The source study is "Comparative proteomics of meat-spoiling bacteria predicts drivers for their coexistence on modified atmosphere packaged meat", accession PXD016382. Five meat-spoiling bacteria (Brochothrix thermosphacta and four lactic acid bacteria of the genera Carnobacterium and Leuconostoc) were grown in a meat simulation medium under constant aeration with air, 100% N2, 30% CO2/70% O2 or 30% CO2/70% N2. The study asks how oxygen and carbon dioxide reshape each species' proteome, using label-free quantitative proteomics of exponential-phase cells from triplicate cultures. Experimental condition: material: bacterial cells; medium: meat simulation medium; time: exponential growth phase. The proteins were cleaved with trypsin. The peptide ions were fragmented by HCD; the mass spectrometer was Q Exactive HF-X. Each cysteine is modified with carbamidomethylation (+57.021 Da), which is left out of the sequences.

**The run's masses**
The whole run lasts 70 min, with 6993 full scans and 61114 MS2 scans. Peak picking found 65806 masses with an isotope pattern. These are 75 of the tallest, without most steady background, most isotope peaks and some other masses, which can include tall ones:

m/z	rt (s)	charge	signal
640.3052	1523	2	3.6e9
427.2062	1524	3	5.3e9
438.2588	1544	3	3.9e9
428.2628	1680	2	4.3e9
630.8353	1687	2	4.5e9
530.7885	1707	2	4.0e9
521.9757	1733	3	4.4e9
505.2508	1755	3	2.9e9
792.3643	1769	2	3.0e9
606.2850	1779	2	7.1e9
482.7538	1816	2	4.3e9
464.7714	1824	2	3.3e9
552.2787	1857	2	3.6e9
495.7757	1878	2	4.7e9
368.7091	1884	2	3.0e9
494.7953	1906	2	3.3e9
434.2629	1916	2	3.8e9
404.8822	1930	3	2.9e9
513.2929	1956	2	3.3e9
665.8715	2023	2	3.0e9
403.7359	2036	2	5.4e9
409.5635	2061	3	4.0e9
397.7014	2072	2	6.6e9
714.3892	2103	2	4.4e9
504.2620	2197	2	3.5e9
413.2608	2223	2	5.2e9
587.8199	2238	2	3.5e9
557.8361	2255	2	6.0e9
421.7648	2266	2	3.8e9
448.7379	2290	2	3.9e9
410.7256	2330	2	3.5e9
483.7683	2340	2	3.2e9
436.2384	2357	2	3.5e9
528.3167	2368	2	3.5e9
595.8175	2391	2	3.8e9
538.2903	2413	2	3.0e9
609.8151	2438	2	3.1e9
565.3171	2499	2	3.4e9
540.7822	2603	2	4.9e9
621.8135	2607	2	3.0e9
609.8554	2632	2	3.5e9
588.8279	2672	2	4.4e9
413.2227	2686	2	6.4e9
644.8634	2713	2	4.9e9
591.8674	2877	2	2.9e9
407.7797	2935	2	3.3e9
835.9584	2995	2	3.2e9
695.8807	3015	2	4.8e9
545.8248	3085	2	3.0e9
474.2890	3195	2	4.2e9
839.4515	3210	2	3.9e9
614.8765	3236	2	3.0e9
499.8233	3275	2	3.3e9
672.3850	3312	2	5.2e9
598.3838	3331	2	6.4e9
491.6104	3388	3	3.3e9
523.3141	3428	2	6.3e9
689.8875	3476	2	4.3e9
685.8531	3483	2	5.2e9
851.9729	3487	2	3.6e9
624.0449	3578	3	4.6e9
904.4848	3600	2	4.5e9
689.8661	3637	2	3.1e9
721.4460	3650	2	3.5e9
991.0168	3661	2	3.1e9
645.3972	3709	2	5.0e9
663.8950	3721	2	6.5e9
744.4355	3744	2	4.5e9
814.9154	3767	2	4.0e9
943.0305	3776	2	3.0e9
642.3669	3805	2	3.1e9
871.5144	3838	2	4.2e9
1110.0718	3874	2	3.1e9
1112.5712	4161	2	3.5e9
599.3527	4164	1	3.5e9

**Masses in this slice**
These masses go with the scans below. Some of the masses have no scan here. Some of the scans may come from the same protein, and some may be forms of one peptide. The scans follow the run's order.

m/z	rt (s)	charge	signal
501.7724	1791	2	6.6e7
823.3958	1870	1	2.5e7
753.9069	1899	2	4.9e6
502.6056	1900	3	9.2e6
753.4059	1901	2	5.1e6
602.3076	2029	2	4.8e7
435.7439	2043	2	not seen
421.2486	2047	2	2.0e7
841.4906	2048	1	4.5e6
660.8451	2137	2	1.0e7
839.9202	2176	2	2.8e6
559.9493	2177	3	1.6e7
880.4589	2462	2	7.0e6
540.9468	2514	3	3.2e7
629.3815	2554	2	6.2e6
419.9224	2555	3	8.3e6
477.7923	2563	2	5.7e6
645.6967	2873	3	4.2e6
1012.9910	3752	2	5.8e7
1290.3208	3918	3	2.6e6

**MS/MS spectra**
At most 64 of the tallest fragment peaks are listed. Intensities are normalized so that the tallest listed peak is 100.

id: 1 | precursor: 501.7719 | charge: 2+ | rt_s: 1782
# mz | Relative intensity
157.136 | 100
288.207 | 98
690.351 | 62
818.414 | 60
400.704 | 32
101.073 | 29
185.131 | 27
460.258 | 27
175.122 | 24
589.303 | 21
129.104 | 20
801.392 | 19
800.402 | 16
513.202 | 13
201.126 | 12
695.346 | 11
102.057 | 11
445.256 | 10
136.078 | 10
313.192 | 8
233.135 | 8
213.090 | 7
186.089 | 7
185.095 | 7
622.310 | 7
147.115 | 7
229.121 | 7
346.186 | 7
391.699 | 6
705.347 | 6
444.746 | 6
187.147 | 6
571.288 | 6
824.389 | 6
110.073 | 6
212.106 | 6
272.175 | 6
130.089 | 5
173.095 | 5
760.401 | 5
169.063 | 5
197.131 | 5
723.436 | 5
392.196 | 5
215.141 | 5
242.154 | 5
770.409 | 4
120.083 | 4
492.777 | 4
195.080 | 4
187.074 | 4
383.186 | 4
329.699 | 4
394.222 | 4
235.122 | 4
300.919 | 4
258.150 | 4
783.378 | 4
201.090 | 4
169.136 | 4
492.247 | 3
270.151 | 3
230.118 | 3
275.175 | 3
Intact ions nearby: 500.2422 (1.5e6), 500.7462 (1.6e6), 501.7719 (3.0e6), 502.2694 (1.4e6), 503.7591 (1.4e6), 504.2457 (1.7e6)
Putative peptide: AIQTEGDIR (0.99)
Protein: Transporter (CKN69_12595, A0A7Z8CWN0)
Assignments: [(157.136, "a2"), (288.207, "y2"), (690.351, "y6"), (818.414, "y7"), (400.704, "y7-H2O 2+"), (101.073, "imm. Q"), (185.131, "b2"), (460.258, "y4"), (175.122, "y1"), (589.303, "y5"), (801.392, "y7-NH3"), (800.402, "y7-H2O"), (201.126, "int. DI-CO"), (102.057, "imm. E"), (313.192, "b3"), (229.121, "int. DI"), (571.288, "y5-H2O"), (212.106, "int. QT-H2O"), (169.063, "int. EG-H2O"), (242.154, "int. IQ"), (187.074, "int. EG"), (230.118, "int. QT")]

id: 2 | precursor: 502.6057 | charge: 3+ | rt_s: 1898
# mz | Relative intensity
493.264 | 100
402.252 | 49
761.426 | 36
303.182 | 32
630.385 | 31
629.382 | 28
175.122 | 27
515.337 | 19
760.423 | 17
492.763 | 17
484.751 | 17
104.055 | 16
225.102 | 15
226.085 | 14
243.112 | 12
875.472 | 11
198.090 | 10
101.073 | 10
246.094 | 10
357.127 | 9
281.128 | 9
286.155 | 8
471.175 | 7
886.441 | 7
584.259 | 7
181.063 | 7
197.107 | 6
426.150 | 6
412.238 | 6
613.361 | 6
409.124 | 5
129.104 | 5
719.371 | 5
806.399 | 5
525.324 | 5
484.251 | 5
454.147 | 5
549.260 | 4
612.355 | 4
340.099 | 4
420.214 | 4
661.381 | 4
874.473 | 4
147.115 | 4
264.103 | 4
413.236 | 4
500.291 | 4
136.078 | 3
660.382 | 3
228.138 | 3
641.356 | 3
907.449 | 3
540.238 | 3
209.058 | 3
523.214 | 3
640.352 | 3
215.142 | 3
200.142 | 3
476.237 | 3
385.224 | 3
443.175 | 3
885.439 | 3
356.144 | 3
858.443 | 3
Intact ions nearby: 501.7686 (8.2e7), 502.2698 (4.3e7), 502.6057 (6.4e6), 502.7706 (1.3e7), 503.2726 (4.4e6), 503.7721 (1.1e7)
Putative peptide: GKNTVVTSGLESADK (0.90)
Protein: Transporter (CKN69_12595, A0A7Z8CWN0)
Assignments: [(129.104, "y1-H2O"), (719.371, "y7"), (806.399, "y8"), (549.260, "y5"), (420.214, "y4"), (147.115, "y1"), (500.291, "b5"), (907.449, "y9"), (385.224, "b8-H2O 2+")]
Likely co-fragmented peptide: QNMNIVQR [z=2] - y1 175.122, b2 243.112, y2 303.182, y3 402.252, y4 515.337, y5 629.382, y6 760.423, y7 874.473

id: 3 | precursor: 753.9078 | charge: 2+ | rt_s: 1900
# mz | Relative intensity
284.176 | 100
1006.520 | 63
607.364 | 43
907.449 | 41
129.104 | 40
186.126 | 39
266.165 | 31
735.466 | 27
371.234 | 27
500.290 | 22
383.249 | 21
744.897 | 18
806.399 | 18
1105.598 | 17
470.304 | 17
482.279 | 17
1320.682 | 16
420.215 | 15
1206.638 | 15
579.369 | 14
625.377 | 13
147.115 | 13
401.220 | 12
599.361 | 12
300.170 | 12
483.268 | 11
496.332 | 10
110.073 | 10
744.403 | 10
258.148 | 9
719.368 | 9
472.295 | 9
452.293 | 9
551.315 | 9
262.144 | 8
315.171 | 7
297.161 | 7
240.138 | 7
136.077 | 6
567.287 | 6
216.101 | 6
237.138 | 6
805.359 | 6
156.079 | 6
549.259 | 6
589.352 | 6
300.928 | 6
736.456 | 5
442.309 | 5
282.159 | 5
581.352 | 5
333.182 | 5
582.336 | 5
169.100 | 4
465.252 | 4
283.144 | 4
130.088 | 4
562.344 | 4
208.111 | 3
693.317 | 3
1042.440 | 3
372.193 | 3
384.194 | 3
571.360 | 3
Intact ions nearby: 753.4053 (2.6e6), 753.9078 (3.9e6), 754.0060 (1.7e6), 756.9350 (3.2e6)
Putative peptide: GKNTVVTSGLESADK with an M+1 precursor (0.99)
Protein: Transporter (CKN69_12595, A0A7Z8CWN0)
Assignments: [(1006.520, "y10"), (907.449, "y9"), (129.104, "y1-H2O"), (186.126, "b2"), (500.290, "b5"), (744.897, "parent-NH3 2+"), (806.399, "y8"), (1105.598, "y11"), (482.279, "b5-H2O"), (1320.682, "y13"), (420.215, "y4"), (1206.638, "y12"), (147.115, "y1"), (401.220, "b4"), (599.361, "b6"), (300.170, "b3"), (483.268, "b5-NH3"), (744.403, "parent-H2O 2+"), (258.148, "int. SGL"), (719.368, "y7"), (472.295, "a5"), (262.144, "y2"), (315.171, "y3-H2O"), (240.138, "int. SGL-H2O"), (216.101, "int. NT"), (549.259, "y5"), (282.159, "b3-H2O"), (581.352, "b6-H2O"), (333.182, "y3"), (582.336, "b6-NH3"), (169.100, "b2-NH3"), (283.144, "b3-NH3"), (130.088, "y1-NH3"), (384.194, "b4-NH3")]

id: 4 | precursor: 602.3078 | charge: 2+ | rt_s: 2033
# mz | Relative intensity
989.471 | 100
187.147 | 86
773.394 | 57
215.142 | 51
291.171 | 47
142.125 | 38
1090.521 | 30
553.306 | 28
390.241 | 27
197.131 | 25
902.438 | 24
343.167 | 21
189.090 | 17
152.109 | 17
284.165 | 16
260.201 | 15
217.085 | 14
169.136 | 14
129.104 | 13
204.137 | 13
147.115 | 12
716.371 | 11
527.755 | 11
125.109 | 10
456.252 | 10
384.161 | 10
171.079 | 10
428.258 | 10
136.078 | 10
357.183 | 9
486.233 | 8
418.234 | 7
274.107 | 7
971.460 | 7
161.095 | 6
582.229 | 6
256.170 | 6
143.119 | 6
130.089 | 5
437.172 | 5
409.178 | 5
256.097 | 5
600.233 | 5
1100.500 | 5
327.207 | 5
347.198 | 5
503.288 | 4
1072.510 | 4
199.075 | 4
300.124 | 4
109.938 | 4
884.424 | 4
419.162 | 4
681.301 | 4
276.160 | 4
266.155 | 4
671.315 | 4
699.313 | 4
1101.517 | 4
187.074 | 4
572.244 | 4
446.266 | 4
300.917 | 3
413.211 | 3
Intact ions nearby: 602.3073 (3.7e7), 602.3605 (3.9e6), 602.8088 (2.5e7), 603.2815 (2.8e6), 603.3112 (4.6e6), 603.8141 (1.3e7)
Putative peptide: LTSEGYYVSGK (0.99)
Protein: Transporter (CKN69_12595, A0A7Z8CWN0)
Assignments: [(989.471, "y9"), (187.147, "a2"), (773.394, "y7"), (215.142, "b2"), (291.171, "y3"), (1090.521, "y10"), (553.306, "y5"), (390.241, "y4"), (197.131, "b2-H2O"), (902.438, "y8"), (189.090, "int. TS"), (284.165, "b3-H2O"), (217.085, "int. SE"), (129.104, "y1-H2O"), (204.137, "y2"), (147.115, "y1"), (716.371, "y6"), (384.161, "int. GYY"), (171.079, "int. TS-H2O"), (136.078, "imm. Y"), (486.233, "y9-H2O 2+"), (274.107, "int. SEG"), (971.460, "y9-H2O"), (161.095, "int. TS-CO"), (130.089, "y1-NH3"), (437.172, "int. SEGY"), (256.097, "int. SEG-H2O"), (1072.510, "y10-H2O"), (199.075, "int. SE-H2O"), (884.424, "y8-H2O"), (187.074, "int. EG"), (413.211, "b4-H2O")]

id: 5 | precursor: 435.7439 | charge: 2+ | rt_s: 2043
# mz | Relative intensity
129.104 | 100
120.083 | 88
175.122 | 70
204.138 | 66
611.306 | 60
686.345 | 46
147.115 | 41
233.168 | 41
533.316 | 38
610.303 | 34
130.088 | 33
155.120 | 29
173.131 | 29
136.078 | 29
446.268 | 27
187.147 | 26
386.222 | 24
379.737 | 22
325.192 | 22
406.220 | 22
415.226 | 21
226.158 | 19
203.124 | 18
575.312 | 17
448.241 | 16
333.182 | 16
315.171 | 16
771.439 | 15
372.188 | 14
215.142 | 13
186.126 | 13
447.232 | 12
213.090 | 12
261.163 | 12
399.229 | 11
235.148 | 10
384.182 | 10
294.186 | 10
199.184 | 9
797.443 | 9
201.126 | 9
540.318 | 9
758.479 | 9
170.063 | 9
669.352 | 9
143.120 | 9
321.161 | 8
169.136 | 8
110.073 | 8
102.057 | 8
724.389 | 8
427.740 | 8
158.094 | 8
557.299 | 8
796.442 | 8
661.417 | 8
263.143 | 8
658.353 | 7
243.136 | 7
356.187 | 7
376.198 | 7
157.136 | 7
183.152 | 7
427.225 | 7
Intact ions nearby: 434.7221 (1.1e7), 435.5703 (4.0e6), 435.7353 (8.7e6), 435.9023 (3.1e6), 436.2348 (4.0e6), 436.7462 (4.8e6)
Putative peptide: no confident match

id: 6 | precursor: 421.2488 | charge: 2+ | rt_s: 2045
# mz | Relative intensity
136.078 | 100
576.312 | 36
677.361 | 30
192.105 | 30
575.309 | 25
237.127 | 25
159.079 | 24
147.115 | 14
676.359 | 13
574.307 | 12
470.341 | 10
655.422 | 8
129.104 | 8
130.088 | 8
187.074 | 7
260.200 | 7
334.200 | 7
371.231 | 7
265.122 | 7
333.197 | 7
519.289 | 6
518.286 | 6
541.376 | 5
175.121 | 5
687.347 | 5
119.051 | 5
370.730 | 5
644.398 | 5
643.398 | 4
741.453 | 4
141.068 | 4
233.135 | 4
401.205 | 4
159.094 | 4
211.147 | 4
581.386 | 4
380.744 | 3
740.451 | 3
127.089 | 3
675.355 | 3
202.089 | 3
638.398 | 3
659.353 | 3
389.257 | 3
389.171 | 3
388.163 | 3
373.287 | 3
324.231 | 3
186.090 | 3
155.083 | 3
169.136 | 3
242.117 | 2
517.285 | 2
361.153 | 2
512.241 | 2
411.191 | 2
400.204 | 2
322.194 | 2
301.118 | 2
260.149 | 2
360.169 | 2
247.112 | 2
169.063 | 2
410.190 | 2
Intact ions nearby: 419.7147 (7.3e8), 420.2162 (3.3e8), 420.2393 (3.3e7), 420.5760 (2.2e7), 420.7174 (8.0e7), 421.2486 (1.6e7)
Putative peptide: DANAPILK (0.99)
Protein: Transporter (CKN69_12595, A0A7Z8CWN0)
Assignments: [(159.079, "a2"), (147.115, "y1"), (470.341, "y4"), (655.422, "y6"), (129.104, "y1-H2O"), (130.088, "y1-NH3"), (187.074, "b2"), (260.200, "y2"), (541.376, "y5"), (638.398, "y6-NH3"), (373.287, "y3"), (324.231, "int. PIL"), (301.118, "b3"), (169.063, "b2-H2O")]

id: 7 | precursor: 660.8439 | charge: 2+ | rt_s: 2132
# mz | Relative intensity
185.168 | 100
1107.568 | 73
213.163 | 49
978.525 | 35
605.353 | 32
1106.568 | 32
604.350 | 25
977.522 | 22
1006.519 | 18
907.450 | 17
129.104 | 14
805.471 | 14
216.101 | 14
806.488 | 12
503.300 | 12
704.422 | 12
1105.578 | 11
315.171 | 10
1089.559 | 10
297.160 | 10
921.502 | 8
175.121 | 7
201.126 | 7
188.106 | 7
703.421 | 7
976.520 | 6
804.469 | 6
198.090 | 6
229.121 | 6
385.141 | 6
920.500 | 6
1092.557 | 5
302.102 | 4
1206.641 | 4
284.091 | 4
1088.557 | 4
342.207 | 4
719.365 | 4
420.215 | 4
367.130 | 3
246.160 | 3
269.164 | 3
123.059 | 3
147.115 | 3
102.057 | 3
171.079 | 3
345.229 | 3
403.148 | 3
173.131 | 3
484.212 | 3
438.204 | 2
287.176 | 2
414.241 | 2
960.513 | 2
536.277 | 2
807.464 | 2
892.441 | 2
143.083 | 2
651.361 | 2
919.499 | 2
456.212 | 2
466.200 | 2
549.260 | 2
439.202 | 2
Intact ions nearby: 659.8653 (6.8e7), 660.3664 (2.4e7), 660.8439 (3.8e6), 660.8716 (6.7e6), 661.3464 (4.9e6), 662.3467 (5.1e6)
Compared with scan 2, the neutral mass is about 185.12 Da lighter. The peaks in common include that scan's y1, y4, y5, y7 and y9. Moved by the same mass: that scan's b5 to 315.171 (b3 here).
Putative peptide: NTVVTSGLESADK (0.99)
Protein: Transporter (CKN69_12595, A0A7Z8CWN0)
Assignments: [(1006.519, "y10"), (907.450, "y9"), (129.104, "y1-H2O"), (216.101, "b2"), (315.171, "b3"), (297.160, "b3-H2O"), (188.106, "a2"), (198.090, "b2-H2O"), (1206.641, "y12"), (1088.557, "y11-NH3"), (719.365, "y7"), (420.215, "y4"), (147.115, "y1"), (102.057, "imm. E"), (287.176, "a3"), (414.241, "b4"), (549.260, "y5")]
Likely co-fragmented peptide: LVEGDTVTGTVAR [z=2] - y1 175.121, b2 213.163, y2 246.160, b3 342.207, y3 345.229, y5 503.300, y6 604.350, y7 703.421, y8 804.469, y9 919.499, y10 976.520

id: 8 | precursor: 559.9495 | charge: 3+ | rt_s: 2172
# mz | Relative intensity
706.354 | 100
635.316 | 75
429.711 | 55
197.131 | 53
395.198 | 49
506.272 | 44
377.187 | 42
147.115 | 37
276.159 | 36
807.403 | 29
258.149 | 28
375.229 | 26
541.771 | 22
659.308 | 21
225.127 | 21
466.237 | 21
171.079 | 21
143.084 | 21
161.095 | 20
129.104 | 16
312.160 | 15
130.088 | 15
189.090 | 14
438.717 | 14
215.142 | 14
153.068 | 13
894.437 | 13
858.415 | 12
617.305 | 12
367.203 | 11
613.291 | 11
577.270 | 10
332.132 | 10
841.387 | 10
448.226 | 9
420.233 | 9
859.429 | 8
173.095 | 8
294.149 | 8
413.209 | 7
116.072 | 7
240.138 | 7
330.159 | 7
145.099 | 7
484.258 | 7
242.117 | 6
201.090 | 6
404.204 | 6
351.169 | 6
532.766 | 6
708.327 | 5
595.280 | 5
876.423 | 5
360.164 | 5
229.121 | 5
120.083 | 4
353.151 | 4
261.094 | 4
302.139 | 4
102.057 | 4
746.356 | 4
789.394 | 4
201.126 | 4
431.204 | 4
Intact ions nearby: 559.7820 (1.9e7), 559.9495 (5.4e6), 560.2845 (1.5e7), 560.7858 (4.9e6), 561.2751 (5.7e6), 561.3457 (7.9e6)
Putative peptide: DKAIASFNATPEEER (0.60)
Protein: Transporter (CKN69_12595, A0A7Z8CWN0), if the peptide is right
Assignments: [(659.308, "y5"), (367.203, "b7 2+"), (330.159, "y5 2+"), (120.083, "imm. F")]

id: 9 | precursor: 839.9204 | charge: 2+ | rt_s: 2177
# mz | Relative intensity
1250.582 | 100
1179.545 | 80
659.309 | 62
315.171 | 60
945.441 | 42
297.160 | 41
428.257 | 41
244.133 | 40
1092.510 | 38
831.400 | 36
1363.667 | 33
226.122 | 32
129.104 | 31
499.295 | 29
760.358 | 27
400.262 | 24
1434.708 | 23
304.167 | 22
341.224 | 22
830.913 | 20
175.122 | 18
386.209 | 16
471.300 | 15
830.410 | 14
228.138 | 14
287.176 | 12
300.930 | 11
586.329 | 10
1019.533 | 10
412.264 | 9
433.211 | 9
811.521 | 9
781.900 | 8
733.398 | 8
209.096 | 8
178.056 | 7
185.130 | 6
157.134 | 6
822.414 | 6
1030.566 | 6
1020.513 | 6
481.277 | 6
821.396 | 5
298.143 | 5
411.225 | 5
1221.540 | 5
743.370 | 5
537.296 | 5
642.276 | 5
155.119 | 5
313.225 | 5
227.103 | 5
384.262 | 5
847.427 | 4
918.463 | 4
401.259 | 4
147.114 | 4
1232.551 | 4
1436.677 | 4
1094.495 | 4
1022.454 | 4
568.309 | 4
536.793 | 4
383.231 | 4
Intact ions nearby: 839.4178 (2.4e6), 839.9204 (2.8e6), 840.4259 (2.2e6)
Putative peptide: DKAIASFNATPEEER with an M+1 precursor (0.99)
Protein: Transporter (CKN69_12595, A0A7Z8CWN0)
Assignments: [(1250.582, "y11"), (1179.545, "y10"), (659.309, "y5"), (315.171, "b3"), (945.441, "y8"), (297.160, "b3-H2O"), (428.257, "b4"), (244.133, "b2"), (1092.510, "y9"), (831.400, "y7"), (1363.667, "y12"), (226.122, "b2-H2O"), (499.295, "b5"), (760.358, "y6"), (400.262, "a4"), (1434.708, "y13"), (304.167, "y2"), (830.913, "parent-NH3 2+"), (175.122, "y1"), (471.300, "a5"), (830.410, "parent-H2O 2+"), (287.176, "a3"), (586.329, "b6"), (1019.533, "b10"), (433.211, "y3"), (781.900, "y14 2+"), (733.398, "b7"), (185.130, "int. AI"), (157.134, "int. AI-CO"), (298.143, "b3-NH3"), (411.225, "b4-NH3"), (642.276, "y5-NH3"), (227.103, "b2-NH3")]

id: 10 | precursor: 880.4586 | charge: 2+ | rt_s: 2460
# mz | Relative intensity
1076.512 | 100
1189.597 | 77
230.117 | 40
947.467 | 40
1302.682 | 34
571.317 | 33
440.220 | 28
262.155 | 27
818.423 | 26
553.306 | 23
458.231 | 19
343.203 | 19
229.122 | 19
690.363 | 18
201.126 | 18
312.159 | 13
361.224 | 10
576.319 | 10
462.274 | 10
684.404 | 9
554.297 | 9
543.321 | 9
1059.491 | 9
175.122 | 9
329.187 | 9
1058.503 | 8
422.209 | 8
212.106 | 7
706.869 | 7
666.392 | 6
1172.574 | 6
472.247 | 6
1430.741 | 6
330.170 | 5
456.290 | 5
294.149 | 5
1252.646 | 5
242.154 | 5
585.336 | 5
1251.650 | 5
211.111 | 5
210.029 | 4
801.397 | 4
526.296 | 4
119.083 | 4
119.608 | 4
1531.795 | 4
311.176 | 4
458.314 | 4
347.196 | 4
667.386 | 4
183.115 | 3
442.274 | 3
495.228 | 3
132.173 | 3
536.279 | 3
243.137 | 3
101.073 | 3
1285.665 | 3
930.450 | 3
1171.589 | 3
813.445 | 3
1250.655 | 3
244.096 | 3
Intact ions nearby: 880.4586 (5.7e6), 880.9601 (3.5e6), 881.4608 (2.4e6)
Putative peptide: EVTQLIEEQNNTVSR (0.99)
Protein: Transporter (CKN69_12595, A0A7Z8CWN0)
Assignments: [(1076.512, "y9"), (1189.597, "y10"), (230.117, "int. TQ"), (947.467, "y8"), (1302.682, "y11"), (571.317, "b5"), (440.220, "b4-H2O"), (262.155, "y2"), (818.423, "y7"), (553.306, "b5-H2O"), (458.231, "b4"), (343.203, "int. TQL"), (229.122, "b2"), (690.363, "y6"), (201.126, "a2"), (312.159, "b3-H2O"), (361.224, "y3"), (576.319, "y5"), (462.274, "y4"), (684.404, "b6"), (543.321, "a5"), (1059.491, "y9-NH3"), (175.122, "y1"), (329.187, "int. VTQ"), (1058.503, "y9-H2O"), (212.106, "int. TQ-H2O"), (706.869, "y12-H2O 2+"), (666.392, "b6-H2O"), (1172.574, "y10-NH3"), (1430.741, "y12"), (330.170, "b3"), (456.290, "int. TQLI"), (242.154, "int. QL"), (211.111, "b2-H2O"), (801.397, "y7-NH3"), (1531.795, "y13"), (311.176, "int. VTQ-H2O"), (442.274, "int. VTQL"), (243.137, "int. IE"), (101.073, "imm. Q"), (1285.665, "y11-NH3"), (1171.589, "y10-H2O"), (813.445, "b7")]

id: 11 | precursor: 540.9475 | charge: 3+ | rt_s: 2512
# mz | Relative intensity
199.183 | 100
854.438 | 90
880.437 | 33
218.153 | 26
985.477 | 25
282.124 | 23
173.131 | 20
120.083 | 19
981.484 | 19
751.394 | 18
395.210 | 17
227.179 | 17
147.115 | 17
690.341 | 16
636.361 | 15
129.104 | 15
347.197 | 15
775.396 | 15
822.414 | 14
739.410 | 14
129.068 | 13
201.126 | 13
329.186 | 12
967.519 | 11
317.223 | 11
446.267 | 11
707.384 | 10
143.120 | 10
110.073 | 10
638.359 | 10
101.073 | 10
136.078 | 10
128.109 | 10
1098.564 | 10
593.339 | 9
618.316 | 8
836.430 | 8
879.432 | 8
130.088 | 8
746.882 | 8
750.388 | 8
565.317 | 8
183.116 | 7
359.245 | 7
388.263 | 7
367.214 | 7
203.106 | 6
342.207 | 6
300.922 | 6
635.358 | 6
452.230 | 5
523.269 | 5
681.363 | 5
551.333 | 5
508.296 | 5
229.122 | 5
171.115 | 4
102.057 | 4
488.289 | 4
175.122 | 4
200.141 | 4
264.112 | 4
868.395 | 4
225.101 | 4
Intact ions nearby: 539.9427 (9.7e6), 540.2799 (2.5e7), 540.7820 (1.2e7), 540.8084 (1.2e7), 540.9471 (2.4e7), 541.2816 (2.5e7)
Putative peptide: HEKQIAFVSENYR (0.50)
Protein: Thiol reductant ABC exporter subunit CydD (cydD, A0A1D2KGK7, Brochothrix thermosphacta), if the peptide is right
Assignments: [(854.438, "b7"), (985.477, "y8"), (120.083, "imm. F"), (395.210, "b3"), (636.361, "b5"), (707.384, "b6"), (110.073, "imm. H"), (101.073, "imm. Q"), (136.078, "imm. Y"), (1098.564, "y9"), (836.430, "b7-H2O"), (367.214, "a3"), (452.230, "y3"), (523.269, "b4"), (102.057, "imm. E"), (175.122, "y1")]

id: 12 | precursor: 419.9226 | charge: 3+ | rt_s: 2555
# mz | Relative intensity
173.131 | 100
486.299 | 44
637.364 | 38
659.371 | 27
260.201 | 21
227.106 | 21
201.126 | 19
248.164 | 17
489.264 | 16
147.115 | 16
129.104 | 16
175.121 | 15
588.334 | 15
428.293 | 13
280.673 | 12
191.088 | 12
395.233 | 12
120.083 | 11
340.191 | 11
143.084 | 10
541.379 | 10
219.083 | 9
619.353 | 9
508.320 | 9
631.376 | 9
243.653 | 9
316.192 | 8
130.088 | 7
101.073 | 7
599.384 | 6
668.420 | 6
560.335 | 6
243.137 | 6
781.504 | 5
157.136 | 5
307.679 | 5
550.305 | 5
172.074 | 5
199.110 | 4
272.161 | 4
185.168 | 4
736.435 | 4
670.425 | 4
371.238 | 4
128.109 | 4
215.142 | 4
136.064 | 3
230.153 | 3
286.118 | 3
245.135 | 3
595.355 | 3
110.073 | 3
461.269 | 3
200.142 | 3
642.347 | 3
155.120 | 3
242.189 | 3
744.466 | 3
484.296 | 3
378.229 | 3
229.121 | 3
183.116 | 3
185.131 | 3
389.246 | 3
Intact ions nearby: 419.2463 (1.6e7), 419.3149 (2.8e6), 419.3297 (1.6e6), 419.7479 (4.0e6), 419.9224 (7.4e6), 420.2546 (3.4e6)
Putative peptide: FRGQVAIPEIK (0.99)
Protein: Transporter (CKN69_12595, A0A7Z8CWN0)
Assignments: [(486.299, "y4"), (659.371, "b6"), (260.201, "y2"), (489.264, "b4"), (147.115, "y1"), (129.104, "y1-H2O"), (588.334, "b5"), (120.083, "imm. F"), (340.191, "int. IPE"), (631.376, "a6"), (243.653, "y4 2+"), (130.088, "y1-NH3"), (101.073, "imm. Q"), (599.384, "y5"), (560.335, "a5"), (670.425, "y6"), (371.238, "y3-H2O"), (245.135, "b4 2+"), (461.269, "a4"), (642.347, "b6-NH3"), (242.189, "y2-H2O"), (389.246, "y3")]
Likely co-fragmented peptide: TVELFTK [z=2] - b2 201.126, y2 248.164, y3 395.233, y4 508.320, y5 637.364, y6 736.435

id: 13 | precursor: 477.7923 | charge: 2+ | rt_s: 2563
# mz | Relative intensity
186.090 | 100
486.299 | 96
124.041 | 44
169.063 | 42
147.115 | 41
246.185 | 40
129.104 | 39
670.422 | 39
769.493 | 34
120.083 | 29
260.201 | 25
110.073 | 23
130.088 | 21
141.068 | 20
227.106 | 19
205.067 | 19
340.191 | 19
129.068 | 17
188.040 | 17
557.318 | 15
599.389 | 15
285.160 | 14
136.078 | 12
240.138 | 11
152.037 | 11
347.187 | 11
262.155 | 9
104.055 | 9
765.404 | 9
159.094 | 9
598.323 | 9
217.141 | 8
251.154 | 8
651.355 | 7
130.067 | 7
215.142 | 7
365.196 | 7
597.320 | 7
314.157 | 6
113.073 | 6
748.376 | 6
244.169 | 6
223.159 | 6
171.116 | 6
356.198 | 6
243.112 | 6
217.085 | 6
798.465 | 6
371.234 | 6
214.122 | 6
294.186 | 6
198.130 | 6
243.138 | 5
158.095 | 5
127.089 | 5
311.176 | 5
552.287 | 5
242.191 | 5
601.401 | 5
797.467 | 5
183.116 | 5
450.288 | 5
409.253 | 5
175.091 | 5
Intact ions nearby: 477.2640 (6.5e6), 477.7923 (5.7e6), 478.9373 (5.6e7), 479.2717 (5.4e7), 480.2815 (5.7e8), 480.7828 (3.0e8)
Compared with scan 12, the neutral mass is about 303.18 Da lighter. Recurring here: scan 12's y1, y2, y4, y5 and y6. Moved by the same mass: that scan's b4 to 186.090 (b2 here), b5 to 285.160 (b3 here), b6 to 356.198 (b4 here).
Putative peptide: GQVAIPEIK (0.99)
Protein: Transporter (CKN69_12595, A0A7Z8CWN0)
Assignments: [(186.090, "b2"), (486.299, "y4"), (169.063, "b2-NH3"), (147.115, "y1"), (129.104, "y1-H2O"), (670.422, "y6"), (769.493, "y7"), (260.201, "y2"), (130.088, "y1-NH3"), (227.106, "int. PE"), (340.191, "int. IPE"), (599.389, "y5"), (285.160, "b3"), (215.142, "int. EI-CO"), (171.116, "int. VA"), (356.198, "b4"), (371.234, "y3-H2O"), (243.138, "int. EI"), (158.095, "a2"), (242.191, "y2-H2O")]

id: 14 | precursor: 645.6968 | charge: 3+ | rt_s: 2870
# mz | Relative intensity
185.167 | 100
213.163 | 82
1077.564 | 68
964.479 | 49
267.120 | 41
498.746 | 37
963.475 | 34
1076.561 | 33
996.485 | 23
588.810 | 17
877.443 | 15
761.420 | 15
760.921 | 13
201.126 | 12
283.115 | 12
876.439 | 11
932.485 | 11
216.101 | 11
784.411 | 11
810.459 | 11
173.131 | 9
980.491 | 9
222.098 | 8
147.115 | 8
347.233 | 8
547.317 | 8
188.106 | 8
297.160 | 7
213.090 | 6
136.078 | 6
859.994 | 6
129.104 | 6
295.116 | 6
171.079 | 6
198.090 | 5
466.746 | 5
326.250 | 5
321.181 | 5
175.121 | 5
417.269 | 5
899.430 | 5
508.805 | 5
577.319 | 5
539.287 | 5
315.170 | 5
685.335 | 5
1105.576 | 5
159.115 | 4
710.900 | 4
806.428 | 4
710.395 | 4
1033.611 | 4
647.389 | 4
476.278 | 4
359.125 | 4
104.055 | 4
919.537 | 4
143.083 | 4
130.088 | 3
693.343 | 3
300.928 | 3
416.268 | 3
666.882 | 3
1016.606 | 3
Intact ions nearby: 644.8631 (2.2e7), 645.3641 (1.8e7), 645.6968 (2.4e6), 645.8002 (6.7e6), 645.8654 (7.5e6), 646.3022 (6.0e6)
Putative peptide: NTVVTSGLESADKVIVSSK with an M+1 precursor (0.90)
Protein: Transporter (CKN69_12595, A0A7Z8CWN0)
Assignments: [(761.420, "y15 2+ isotope"), (760.921, "y15 2+"), (216.101, "b2"), (810.459, "y16 2+"), (147.115, "y1"), (188.106, "a2"), (297.160, "b3-H2O"), (859.994, "y17 2+"), (129.104, "y1-H2O"), (198.090, "b2-H2O"), (321.181, "y3"), (315.170, "b3"), (710.900, "y14 2+ isotope"), (710.395, "y14 2+"), (1033.611, "y10"), (130.088, "y1-NH3"), (666.882, "y13 2+")]

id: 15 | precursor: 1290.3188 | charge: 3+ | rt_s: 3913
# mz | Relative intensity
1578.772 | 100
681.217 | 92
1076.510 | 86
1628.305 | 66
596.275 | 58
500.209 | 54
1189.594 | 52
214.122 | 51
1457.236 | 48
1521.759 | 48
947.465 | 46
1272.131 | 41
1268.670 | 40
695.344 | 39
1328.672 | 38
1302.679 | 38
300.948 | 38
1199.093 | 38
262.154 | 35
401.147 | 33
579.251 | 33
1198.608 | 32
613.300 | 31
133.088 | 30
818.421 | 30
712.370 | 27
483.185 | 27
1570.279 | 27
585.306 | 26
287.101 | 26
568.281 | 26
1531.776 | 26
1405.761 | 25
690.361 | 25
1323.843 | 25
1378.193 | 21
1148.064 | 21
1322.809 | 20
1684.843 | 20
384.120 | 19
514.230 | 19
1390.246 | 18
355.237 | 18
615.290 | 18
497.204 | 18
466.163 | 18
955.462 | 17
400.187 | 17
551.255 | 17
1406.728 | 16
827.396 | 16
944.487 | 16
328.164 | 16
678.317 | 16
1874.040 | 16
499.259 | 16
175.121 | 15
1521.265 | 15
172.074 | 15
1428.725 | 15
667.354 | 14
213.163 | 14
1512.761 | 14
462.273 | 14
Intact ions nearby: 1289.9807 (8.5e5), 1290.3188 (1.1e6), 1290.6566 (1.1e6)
Putative peptide: VNNGDIVDQGTVLFTYEDKEVTQLIEEQNNTVSR with an M+1 precursor (0.99)
Protein: Transporter (CKN69_12595, A0A7Z8CWN0)
Assignments: [(1578.772, "y27 2+"), (1076.510, "y9"), (1628.305, "y28 2+"), (596.275, "b6-NH3"), (500.209, "b5"), (1189.594, "y10"), (214.122, "b2"), (1457.236, "y25 2+"), (1521.759, "y26 2+ isotope"), (947.465, "y8"), (1272.131, "y21 2+"), (695.344, "b7-NH3"), (1328.672, "y22 2+"), (1302.679, "y11"), (262.154, "y2"), (401.147, "int. NNGD"), (1198.608, "y20 2+"), (613.300, "b6"), (818.421, "y7"), (712.370, "b7"), (483.185, "b5-NH3"), (1570.279, "y27-NH3 2+"), (585.306, "a6"), (287.101, "int. NGD"), (1531.776, "y13"), (690.361, "y6"), (1378.193, "y23 2+"), (1148.064, "y19 2+"), (1684.843, "y29 2+"), (355.237, "int. QLI"), (955.462, "b9"), (400.187, "int. NGDI"), (827.396, "b8"), (944.487, "y16 2+"), (328.164, "b3"), (175.121, "y1"), (1521.265, "y26 2+"), (172.074, "int. NG"), (1428.725, "y24 2+"), (213.163, "int. IV"), (1512.761, "y26-NH3 2+"), (462.273, "y4")]

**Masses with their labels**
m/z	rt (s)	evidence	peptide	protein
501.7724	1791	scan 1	AIQTEGDIR	Transporter (A0A7Z8CWN0)
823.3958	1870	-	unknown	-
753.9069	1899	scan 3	GKNTVVTSGLESADK with an M+1 precursor	Transporter (A0A7Z8CWN0)
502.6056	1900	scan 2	GKNTVVTSGLESADK	Transporter (A0A7Z8CWN0)
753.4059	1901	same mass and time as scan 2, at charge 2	GKNTVVTSGLESADK	Transporter (A0A7Z8CWN0)
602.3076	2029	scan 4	LTSEGYYVSGK	Transporter (A0A7Z8CWN0)
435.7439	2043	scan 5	unknown	-
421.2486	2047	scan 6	DANAPILK	Transporter (A0A7Z8CWN0)
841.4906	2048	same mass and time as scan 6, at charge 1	DANAPILK	Transporter (A0A7Z8CWN0)
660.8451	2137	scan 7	NTVVTSGLESADK	Transporter (A0A7Z8CWN0)
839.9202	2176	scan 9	DKAIASFNATPEEER with an M+1 precursor	Transporter (A0A7Z8CWN0)
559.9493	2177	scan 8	DKAIASFNATPEEER (uncertain)	Transporter (A0A7Z8CWN0), if the peptide is right
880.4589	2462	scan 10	EVTQLIEEQNNTVSR	Transporter (A0A7Z8CWN0)
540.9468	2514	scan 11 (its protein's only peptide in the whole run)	HEKQIAFVSENYR (uncertain)	cydD, if the peptide is right (rests on one peptide)
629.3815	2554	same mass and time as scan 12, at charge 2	FRGQVAIPEIK	Transporter (A0A7Z8CWN0)
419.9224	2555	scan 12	FRGQVAIPEIK	Transporter (A0A7Z8CWN0)
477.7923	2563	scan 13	GQVAIPEIK	Transporter (A0A7Z8CWN0)
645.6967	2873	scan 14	NTVVTSGLESADKVIVSSK with an M+1 precursor	Transporter (A0A7Z8CWN0)
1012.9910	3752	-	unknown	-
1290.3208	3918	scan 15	VNNGDIVDQGTVLFTYEDKEVTQLIEEQNNTVSR with an M+1 precursor	Transporter (A0A7Z8CWN0)

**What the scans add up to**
- Scans 1, 2, 3, 4, 6, 7, 9, 10, 12, 13, 14 and 15: 11 peptides of Transporter (CKN69_12595, A0A7Z8CWN0). These scans cover residues 83-116, 129-143, 187-216, 311-319 and 341-361 of its 389 residues. Scan 8 may belong here too.